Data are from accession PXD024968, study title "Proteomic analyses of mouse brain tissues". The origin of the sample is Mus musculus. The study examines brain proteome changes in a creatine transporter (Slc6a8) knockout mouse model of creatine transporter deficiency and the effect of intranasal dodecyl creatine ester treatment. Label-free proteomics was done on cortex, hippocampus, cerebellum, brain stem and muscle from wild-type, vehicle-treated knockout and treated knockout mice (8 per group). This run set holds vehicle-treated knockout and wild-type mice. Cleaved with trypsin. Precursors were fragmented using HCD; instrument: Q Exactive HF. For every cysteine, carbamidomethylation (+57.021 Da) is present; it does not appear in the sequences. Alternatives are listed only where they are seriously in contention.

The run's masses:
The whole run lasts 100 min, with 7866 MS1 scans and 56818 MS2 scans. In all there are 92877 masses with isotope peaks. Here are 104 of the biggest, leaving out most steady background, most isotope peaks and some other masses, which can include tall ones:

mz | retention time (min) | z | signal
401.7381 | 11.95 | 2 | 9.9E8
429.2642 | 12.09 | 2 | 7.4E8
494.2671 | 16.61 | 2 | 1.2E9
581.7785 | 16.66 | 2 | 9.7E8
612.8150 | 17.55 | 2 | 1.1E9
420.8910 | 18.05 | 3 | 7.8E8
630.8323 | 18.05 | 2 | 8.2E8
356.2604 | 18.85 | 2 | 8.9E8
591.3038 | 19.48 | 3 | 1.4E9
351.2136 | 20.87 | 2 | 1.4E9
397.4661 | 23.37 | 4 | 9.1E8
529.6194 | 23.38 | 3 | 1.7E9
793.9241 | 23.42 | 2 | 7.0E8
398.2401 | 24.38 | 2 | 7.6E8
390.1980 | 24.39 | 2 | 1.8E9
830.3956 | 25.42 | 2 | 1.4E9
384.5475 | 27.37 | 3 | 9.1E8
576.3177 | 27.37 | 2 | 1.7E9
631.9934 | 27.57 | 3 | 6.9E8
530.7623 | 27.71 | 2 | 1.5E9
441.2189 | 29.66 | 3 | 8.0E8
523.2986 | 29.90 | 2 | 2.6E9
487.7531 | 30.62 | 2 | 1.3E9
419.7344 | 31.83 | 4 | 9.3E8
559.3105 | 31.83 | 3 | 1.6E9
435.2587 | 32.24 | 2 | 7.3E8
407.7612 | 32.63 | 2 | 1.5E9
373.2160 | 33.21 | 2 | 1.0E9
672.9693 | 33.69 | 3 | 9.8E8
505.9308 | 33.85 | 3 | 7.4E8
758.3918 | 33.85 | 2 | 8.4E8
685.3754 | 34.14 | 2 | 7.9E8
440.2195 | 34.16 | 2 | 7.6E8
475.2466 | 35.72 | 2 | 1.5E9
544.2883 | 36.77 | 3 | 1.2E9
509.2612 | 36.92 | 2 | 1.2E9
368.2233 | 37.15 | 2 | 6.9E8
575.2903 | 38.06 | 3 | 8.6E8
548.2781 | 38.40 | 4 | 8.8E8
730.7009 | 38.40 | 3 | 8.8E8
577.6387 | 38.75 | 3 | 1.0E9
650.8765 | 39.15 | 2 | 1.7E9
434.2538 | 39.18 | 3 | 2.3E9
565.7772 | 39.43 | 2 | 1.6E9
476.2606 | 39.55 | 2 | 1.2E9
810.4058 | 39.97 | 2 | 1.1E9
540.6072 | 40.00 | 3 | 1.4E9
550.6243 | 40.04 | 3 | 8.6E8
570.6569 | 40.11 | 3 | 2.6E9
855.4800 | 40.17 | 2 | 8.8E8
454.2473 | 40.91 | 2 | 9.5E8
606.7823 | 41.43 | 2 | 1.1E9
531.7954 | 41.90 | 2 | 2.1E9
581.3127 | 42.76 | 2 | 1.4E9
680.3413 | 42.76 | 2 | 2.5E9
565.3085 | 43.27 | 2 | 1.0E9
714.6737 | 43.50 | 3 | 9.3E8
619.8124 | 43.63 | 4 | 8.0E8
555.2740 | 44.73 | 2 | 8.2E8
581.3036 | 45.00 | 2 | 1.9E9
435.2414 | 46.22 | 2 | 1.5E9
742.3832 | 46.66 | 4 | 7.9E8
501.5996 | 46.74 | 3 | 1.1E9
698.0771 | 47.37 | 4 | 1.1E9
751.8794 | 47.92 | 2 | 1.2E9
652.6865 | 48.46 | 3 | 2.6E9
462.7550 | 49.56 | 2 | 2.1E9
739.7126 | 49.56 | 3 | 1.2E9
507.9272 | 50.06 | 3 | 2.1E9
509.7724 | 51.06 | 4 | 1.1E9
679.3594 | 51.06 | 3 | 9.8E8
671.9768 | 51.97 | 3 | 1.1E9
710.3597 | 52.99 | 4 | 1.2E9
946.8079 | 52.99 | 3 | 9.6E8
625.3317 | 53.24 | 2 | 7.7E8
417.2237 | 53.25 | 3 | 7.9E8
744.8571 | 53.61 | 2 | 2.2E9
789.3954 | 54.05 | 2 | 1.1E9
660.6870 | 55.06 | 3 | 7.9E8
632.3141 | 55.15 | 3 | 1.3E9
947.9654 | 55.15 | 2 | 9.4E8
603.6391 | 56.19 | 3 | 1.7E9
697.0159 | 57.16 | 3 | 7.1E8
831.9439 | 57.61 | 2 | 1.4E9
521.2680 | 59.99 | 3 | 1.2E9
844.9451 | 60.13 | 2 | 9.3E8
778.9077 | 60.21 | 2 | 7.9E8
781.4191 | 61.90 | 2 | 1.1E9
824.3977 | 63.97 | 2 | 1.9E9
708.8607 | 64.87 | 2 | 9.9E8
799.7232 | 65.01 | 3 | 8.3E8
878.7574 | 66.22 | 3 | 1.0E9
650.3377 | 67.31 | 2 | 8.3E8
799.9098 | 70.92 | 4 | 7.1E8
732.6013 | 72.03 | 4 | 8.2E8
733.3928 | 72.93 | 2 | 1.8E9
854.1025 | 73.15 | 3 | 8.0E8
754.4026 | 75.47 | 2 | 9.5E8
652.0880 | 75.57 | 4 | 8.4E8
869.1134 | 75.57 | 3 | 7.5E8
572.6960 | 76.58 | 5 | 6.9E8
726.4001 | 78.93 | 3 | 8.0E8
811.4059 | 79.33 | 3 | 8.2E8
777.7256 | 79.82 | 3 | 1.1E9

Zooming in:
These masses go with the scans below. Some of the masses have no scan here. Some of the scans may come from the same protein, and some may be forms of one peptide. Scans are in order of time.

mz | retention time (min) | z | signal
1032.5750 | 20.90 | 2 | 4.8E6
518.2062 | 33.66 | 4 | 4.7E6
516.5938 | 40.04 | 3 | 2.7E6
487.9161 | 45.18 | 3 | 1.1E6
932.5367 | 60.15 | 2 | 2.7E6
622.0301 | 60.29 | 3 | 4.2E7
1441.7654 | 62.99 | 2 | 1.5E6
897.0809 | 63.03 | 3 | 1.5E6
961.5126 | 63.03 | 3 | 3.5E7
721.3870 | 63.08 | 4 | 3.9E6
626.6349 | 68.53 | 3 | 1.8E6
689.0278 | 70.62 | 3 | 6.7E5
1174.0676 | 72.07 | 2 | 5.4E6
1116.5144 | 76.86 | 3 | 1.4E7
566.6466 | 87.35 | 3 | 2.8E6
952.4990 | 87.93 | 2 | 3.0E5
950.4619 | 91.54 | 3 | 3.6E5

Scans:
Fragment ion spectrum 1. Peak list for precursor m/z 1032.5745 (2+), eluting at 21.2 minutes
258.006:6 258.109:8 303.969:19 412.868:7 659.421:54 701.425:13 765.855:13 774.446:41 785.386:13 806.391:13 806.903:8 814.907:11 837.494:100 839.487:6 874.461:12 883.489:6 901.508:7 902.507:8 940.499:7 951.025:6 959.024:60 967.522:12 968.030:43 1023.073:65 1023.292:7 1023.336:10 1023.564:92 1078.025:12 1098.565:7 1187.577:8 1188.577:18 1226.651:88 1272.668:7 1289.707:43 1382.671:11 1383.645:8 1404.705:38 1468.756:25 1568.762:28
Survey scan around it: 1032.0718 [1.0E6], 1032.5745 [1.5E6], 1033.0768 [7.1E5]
Peptide: RELEEAVLRHEATVAALR via the M+1 peak [low, 60%]
Ions assigned: {"y7": 701.43, "y9": 967.52, "b8": 940.50, "precursor-18^2": 1023.07, "precursor-17^2": 1023.56}

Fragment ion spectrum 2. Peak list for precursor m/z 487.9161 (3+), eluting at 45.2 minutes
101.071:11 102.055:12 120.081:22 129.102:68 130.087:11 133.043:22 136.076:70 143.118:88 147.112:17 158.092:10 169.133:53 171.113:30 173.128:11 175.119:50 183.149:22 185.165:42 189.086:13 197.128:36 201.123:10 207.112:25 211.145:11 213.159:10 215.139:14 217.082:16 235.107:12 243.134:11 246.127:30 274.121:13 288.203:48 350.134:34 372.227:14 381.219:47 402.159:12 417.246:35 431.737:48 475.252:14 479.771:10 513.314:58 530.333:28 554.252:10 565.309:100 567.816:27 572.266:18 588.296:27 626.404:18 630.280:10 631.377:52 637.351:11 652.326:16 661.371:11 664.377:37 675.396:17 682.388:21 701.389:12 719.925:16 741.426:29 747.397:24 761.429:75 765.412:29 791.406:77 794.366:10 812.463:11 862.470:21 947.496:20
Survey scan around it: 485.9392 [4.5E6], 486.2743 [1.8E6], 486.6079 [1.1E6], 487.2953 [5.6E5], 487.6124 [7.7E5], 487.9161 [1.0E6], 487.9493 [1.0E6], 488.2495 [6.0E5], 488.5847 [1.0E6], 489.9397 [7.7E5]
Peptide: AVSEQGVCTLEIR [very high, 99%]
Ions assigned: {"y1": 175.12, "y2": 288.20, "y3": 417.25, "y4": 530.33, "y5": 631.38, "y6": 791.41, "y8": 947.50, "b2": 171.11, "b6": 572.27, "y1-17": 158.09, "b6-18": 554.25, "a2": 143.12, "int(SEQG)": 402.16, "immonium Q": 101.07, "immonium E": 102.06, "immonium C(cam)": 133.04}

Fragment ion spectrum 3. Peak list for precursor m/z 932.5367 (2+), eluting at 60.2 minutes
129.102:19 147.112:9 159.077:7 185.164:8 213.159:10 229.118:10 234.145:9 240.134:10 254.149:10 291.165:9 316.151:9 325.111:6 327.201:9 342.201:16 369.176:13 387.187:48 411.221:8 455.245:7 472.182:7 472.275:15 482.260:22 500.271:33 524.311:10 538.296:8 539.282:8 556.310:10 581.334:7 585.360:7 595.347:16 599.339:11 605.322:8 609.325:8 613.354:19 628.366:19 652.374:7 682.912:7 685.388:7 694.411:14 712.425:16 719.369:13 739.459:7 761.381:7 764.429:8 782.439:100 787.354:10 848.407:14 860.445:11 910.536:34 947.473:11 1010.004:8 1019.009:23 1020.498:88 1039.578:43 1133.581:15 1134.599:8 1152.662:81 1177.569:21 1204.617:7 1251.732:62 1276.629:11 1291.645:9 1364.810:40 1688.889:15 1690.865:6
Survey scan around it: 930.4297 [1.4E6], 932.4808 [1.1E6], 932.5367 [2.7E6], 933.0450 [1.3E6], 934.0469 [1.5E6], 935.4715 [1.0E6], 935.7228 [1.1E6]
Peptide: ASIDILVIEKPGPPSSIK [high, 90%]
Ions assigned: {"y1": 147.11, "y6": 628.37, "y7": 685.39, "y8": 782.44, "y9": 910.54, "y10": 1039.58, "y11": 1152.66, "y12": 1251.73, "y13": 1364.81, "y13^2": 682.91, "y14^2": 739.46, "b2": 159.08, "b4": 387.19, "b5": 500.27, "b6": 613.35, "b7": 712.43, "y1-18": 129.10, "y8-18": 764.43, "b3-18": 254.15, "b4-18": 369.18, "b5-18": 482.26, "b6-18": 595.35, "b7-18": 694.41, "a5": 472.28, "a6": 585.36, "int(LV-28)": 185.16, "int(LV)": 213.16, "int(ID)": 229.12, "int(SID)": 316.15, "int(IDI)": 342.20}

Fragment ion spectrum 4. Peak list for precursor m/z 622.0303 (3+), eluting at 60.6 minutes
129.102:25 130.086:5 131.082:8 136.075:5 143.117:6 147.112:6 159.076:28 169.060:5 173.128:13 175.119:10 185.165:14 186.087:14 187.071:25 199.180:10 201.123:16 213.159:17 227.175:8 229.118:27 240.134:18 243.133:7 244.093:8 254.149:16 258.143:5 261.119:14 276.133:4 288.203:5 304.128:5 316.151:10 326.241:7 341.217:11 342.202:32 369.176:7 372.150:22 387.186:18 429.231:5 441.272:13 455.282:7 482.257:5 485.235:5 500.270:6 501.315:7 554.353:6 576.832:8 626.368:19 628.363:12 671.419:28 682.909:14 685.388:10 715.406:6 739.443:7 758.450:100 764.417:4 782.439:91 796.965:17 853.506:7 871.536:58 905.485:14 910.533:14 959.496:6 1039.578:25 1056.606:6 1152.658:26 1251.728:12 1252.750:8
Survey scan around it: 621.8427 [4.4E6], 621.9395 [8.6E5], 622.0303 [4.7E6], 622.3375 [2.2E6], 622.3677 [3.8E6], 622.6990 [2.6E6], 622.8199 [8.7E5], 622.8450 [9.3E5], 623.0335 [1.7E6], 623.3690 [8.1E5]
Same neutral mass as scan 3, at another charge and at about the same time. Shared peaks include that scan's y6, y7, y8, y9, y10, y11, y12 and y13^2.
Peptide: ASIDILVIEKPGPPSSIK [very high, 99%]
Ions assigned: {"y1": 147.11, "y6": 628.36, "y7": 685.39, "y8": 782.44, "y9": 910.53, "y10": 1039.58, "y11": 1152.66, "y11^2": 576.83, "y12": 1251.73, "y12^2": 626.37, "y13^2": 682.91, "y15^2": 796.97, "y16^2": 853.51, "b2": 159.08, "b4": 387.19, "b5": 500.27, "y1-18": 129.10, "y1-17": 130.09, "b3-18": 254.15, "b4-18": 369.18, "b5-18": 482.26, "a2": 131.08, "int(SID)": 316.15, "int(ILV)": 326.24, "int(IDI)": 342.20, "int(SIDI)": 429.23, "int(DILV)": 441.27, "int(IDIL)": 455.28}

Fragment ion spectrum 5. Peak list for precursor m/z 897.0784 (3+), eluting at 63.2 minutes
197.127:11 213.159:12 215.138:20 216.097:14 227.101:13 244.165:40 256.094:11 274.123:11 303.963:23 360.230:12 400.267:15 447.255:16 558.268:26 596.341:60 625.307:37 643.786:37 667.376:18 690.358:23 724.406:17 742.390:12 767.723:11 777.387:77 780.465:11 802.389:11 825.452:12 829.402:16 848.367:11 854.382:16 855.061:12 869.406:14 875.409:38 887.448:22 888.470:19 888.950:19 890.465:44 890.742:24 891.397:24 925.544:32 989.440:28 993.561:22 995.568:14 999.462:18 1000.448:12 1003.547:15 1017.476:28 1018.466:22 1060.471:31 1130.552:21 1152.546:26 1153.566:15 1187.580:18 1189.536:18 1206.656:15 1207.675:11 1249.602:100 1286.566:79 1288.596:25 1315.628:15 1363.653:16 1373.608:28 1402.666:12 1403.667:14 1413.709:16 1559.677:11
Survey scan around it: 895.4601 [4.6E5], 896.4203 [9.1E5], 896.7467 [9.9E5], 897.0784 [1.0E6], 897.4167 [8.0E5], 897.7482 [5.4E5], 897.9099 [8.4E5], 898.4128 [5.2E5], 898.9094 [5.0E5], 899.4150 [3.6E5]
Peptide: ATFHTPFSQLGQ[Deamidated]SPEACSSYTFPK [moderate, 65%] / ATFHTPFSQLGQSPEACSSYTFPK via the M+1 peak [very low, 35%]
Ions assigned (first sequence): {"y2": 244.17, "y6": 742.39, "y7": 829.40, "y8": 989.44, "y9": 1060.47, "y10": 1189.54, "y11": 1286.57, "y11^2": 643.79, "y12": 1373.61, "y14": 1559.68, "b5": 558.27, "b7": 802.39, "b9": 1017.48, "b10": 1130.55, "b11": 1187.58, "b13": 1403.67, "b9-18": 999.46, "b9-17": 1000.45, "precursor-17^3": 891.40}

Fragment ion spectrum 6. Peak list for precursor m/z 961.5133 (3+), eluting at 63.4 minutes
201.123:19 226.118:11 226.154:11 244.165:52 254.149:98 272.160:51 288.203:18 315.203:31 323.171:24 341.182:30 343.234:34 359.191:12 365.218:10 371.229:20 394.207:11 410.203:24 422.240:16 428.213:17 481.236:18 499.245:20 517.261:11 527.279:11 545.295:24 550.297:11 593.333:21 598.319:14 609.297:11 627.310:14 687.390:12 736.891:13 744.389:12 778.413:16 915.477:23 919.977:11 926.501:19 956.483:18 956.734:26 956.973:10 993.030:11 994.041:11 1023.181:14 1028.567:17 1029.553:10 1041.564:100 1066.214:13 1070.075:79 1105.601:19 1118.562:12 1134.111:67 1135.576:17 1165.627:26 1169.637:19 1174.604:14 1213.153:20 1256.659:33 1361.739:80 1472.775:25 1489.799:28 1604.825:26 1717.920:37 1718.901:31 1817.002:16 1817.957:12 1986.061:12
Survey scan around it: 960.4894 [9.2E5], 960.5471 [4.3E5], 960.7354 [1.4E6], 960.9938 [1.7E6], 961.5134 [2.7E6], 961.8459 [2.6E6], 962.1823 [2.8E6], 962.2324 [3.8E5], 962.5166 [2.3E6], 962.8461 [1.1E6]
Peptide: VTAVSSAGAGPPAVLDQPVHIQEITEAPK [very high, 99%]
Ions assigned: {"y2": 244.17, "y3": 315.20, "y7^2": 394.21, "y8": 915.48, "y9": 1028.57, "y12": 1361.74, "y13": 1489.80, "y14": 1604.83, "y16": 1817.00, "y18^2": 993.03, "y19^2": 1041.56, "y20^2": 1070.08, "y21^2": 1105.60, "y22^2": 1134.11, "y24^2": 1213.15, "y25^2": 1256.66, "b2": 201.12, "b3": 272.16, "b4": 371.23, "b6": 545.30, "b9": 744.39, "b14": 1165.63, "b19": 1717.92, "b24^2": 1169.64, "y2-18": 226.15, "y13-17": 1472.78, "y13-17^2": 736.89, "b3-18": 254.15, "b6-18": 527.28, "b7-18": 598.32, "a4": 343.23, "int(QP)": 226.12, "int(AGPP)": 323.17, "int(TAVS)": 359.19, "int(PPAV)": 365.22, "int(PPAVLD)": 593.33}

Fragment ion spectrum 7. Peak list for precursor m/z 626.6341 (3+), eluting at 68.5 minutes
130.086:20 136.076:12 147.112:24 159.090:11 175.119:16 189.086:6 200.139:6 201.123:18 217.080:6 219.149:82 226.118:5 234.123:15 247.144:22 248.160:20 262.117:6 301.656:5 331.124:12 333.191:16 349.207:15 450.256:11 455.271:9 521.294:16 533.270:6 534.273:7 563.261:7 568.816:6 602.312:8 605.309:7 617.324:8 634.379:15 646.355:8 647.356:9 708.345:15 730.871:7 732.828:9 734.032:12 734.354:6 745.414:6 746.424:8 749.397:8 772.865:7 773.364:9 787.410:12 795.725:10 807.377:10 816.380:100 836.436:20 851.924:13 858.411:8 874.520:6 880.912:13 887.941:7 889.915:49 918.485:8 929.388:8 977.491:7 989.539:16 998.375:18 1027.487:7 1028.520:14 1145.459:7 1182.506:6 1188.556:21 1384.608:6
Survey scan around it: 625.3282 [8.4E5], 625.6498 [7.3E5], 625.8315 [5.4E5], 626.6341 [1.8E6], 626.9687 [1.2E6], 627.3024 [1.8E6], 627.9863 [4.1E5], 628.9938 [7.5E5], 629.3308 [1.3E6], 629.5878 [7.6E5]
Peptide: no reliable match

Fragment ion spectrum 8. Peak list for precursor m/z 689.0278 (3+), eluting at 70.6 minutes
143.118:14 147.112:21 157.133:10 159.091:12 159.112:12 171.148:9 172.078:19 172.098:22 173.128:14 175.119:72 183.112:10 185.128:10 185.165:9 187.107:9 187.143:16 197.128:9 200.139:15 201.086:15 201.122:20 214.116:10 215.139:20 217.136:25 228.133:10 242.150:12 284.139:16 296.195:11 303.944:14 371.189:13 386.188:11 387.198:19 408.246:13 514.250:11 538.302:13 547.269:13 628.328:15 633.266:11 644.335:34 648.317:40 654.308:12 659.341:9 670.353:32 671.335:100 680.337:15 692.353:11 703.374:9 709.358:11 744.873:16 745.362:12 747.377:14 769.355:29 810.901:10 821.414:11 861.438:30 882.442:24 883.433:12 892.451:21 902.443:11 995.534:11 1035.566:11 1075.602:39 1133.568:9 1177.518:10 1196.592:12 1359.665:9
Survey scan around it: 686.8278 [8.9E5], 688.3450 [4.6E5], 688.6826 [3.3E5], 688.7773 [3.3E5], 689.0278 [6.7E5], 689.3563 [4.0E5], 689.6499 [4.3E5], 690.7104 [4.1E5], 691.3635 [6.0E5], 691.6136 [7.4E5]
Peptide: AGLANLYGISGSVNVTGDEVK via the M+1 peak [high, 90%]
Ions assigned: {"y1": 147.11, "y5": 547.27, "y6": 648.32, "y7": 747.38, "y8": 861.44, "b3": 242.15, "b7": 703.37, "y16-17^2": 810.90}

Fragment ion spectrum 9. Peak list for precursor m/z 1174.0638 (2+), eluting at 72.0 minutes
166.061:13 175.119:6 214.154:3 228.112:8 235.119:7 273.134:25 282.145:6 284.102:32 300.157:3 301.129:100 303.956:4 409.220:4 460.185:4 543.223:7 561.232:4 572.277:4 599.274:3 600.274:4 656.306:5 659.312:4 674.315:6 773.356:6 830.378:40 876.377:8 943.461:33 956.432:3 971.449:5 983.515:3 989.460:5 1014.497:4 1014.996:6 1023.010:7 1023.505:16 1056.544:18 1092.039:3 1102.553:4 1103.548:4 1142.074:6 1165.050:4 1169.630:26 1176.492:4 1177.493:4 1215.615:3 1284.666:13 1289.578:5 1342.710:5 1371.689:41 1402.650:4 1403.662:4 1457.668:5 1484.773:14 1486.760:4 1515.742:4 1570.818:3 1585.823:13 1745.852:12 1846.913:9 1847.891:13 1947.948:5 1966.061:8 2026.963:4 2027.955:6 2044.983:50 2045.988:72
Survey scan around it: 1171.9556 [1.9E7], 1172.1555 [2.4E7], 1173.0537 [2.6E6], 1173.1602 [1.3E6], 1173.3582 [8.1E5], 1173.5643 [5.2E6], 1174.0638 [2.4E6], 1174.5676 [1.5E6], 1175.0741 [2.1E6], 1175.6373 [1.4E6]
Peptide: YHPTTCTISDLIIGNSYSFR via the M+2 peak [very high, 99%]
Ions assigned: {"y1": 175.12, "y3": 409.22, "y4": 572.28, "y5": 659.31, "y6": 773.36, "y7": 830.38, "y8": 943.46, "y9": 1056.54, "y10": 1169.63, "y11": 1284.67, "y12": 1371.69, "y13": 1484.77, "y14": 1585.82, "y15": 1745.85, "y16": 1846.91, "y17": 1947.95, "y18": 2044.98, "y18^2": 1023.01, "b2": 301.13, "b5": 600.27, "b10": 1176.49, "b11": 1289.58, "b12": 1402.65, "b13": 1515.74, "y18-18": 2026.96, "y18-17": 2027.96, "y18-17^2": 1014.50, "b8-18": 956.43, "a2": 273.13, "int(HP)": 235.12, "int(PTT-18)": 282.15, "int(PTT)": 300.16, "int(PTTC)": 460.19, "int(PTTCT)": 561.23, "int(PTTCTI)": 674.32, "y18-17^2+i": 1015.00, "y18^2+i": 1023.51, "b10+i": 1177.49, "b12+i": 1403.66, "y18+i": 2045.99}

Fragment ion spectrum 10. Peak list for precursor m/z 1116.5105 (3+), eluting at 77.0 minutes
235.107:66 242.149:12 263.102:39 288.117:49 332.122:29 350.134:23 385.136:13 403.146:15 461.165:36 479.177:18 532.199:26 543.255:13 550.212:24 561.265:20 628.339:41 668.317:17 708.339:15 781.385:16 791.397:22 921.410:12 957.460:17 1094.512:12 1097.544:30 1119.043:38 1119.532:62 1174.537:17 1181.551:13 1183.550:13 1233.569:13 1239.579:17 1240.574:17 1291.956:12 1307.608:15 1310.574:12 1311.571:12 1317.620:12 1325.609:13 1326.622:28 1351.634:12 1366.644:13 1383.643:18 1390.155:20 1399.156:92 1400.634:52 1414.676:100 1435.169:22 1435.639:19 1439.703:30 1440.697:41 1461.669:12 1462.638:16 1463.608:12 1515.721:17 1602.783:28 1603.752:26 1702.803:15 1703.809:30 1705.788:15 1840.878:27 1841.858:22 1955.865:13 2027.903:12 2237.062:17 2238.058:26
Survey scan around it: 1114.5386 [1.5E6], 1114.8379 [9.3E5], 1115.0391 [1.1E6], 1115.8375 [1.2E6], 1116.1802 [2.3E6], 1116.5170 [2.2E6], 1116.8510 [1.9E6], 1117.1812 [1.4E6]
Peptide: DFSEAPSFTQ[Deamidated]PLADHTSTPGYSTQLFCSVR [low, 55%] / DFSEAPSFTQPLADHTSTPGYSTQLFCSVR via the M+1 peak [very low, 20%]
Ions assigned (first sequence): {"y5": 668.32, "y9": 1097.54, "y11": 1317.62, "y12": 1414.68, "y13": 1515.72, "y15": 1703.81, "y16": 1840.88, "y17": 1955.87, "y20": 2237.06, "y20^2": 1119.04, "y21^2": 1183.55, "y23^2": 1307.61, "y26^2": 1435.17, "b2": 263.10, "b3": 350.13, "b4": 479.18, "b5": 550.21, "y21-18^2": 1174.54, "b3-18": 332.12, "b4-18": 461.17, "b5-18": 532.20, "a2": 235.11, "int(QL)": 242.15, "int(SEA)": 288.12, "y20+i": 2238.06}

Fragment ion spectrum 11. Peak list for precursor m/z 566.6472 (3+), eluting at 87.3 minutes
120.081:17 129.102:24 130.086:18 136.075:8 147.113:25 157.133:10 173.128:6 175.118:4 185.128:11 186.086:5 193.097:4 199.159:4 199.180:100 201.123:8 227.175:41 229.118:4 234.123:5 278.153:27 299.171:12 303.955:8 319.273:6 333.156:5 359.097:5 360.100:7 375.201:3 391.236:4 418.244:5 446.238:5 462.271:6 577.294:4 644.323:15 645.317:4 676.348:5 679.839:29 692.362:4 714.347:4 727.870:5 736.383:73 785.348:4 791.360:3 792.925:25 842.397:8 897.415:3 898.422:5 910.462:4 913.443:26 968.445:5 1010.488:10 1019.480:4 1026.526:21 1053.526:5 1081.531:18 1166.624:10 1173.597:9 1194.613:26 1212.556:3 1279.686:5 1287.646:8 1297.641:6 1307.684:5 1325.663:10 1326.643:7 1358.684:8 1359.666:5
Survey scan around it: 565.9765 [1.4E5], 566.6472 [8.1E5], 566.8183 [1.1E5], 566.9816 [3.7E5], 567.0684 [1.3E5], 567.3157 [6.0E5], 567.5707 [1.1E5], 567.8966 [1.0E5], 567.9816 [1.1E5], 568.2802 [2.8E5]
Peptide: unassigned

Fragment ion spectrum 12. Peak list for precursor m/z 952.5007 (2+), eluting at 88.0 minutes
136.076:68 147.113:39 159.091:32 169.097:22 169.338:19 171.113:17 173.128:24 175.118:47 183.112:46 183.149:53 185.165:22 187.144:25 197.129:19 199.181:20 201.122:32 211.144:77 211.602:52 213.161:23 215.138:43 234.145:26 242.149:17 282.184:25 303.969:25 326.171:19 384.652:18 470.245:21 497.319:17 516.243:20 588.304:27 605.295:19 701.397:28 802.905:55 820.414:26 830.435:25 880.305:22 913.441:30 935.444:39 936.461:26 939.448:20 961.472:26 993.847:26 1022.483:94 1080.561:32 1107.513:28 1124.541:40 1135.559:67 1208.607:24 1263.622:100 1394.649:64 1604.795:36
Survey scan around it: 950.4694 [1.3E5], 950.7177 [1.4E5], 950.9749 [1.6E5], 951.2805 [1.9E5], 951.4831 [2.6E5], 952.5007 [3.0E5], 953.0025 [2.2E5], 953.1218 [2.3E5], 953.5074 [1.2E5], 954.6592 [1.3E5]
Peptide: VTVPLMGAISDLCEALSK [very high, 99%]
Ions assigned: {"y1": 147.11, "y2": 234.15, "y7": 820.41, "y8": 935.44, "y9": 1022.48, "y10": 1135.56, "y12": 1263.62, "y13": 1394.65, "y15": 1604.80, "y15^2": 802.91, "b2": 201.12, "b2-18": 183.11, "b3-18": 282.18, "a2": 173.13, "int(GAI)": 242.15}

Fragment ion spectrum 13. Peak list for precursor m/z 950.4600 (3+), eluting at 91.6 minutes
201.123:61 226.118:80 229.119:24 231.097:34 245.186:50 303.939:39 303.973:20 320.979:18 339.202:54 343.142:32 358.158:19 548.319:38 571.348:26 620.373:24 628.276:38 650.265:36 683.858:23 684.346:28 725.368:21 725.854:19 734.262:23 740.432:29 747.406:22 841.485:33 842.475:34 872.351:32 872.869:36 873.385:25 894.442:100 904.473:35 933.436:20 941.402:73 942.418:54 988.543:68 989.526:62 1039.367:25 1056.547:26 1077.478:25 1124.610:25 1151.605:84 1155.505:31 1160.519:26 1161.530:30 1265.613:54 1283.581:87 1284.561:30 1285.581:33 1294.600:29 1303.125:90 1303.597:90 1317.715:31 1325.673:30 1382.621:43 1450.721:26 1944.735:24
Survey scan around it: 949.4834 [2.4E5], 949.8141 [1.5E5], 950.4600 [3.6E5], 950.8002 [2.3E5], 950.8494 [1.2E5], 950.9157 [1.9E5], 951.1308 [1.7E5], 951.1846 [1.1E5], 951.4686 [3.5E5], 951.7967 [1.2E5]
Peptide: ILRDIETFYNTTVEEMPMNVADLI with a sodium ion in place of a proton (+21.982 Da); the site is not settled [low, 40%]
Ions assigned: {"y2": 245.19, "y11": 1283.58, "y12": 1382.62, "b6": 740.43, "b7": 841.49, "b8": 988.54, "b9": 1151.61, "b11^2": 683.86, "b19^2": 1160.52, "b22^2": 1303.13, "y22-17^2": 1303.60, "b12-17": 1450.72, "b12-18^2": 725.37, "b12-17^2": 725.85, "b22-17^2": 1294.60, "int(PMN)": 343.14, "int(PMNVAD)": 628.28}

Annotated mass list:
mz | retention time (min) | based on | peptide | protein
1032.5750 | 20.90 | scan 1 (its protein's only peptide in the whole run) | RELEEAVLRHEATVAALR via the M+1 peak (uncertain) | Myh7b, if the peptide is right (rests on one peptide)
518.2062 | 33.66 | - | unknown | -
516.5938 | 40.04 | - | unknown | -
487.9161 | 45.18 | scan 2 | AVSEQGVCTLEIR | Mybph
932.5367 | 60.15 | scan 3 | ASIDILVIEKPGPPSSIK | Mybph
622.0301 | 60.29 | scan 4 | ASIDILVIEKPGPPSSIK | Mybph
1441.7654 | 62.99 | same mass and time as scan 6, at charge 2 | VTAVSSAGAGPPAVLDQPVHIQEITEAPK | Mybph
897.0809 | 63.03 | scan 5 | ATFHTPFSQLGQ[Deamidated]SPEACSSYTFPK (uncertain) | Eci2
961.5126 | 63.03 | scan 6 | VTAVSSAGAGPPAVLDQPVHIQEITEAPK | Mybph
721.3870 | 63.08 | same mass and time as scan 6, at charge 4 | VTAVSSAGAGPPAVLDQPVHIQEITEAPK | Mybph
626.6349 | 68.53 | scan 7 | unknown | -
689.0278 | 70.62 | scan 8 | AGLANLYGISGSVNVTGDEVK via the M+1 peak | Fbp2
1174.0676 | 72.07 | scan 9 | YHPTTCTISDLIIGNSYSFR via the M+2 peak | Mybph
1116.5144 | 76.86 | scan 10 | DFSEAPSFTQ[Deamidated]PLADHTSTPGYSTQLFCSVR (uncertain) | Mybph, if the peptide is right
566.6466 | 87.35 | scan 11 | unknown | -
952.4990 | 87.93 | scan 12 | VTVPLMGAISDLCEALSK | Usp4
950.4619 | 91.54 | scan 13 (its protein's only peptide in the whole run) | ILRDIETFYNTTVEEMPMNVADLI with a sodium ion in place of a proton (+21.982 Da); the site is not settled (only a guess) | Eif4a2, if the peptide is right (rests on one peptide)

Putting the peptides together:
- Scans 2, 3, 4, 6 and 9: 4 peptides of Myosin-binding protein H (Mybph, P70402). These scans cover residues 151-179, 263-280, 326-345 and 436-448 of its 483 residues. Scan 10 may belong here too.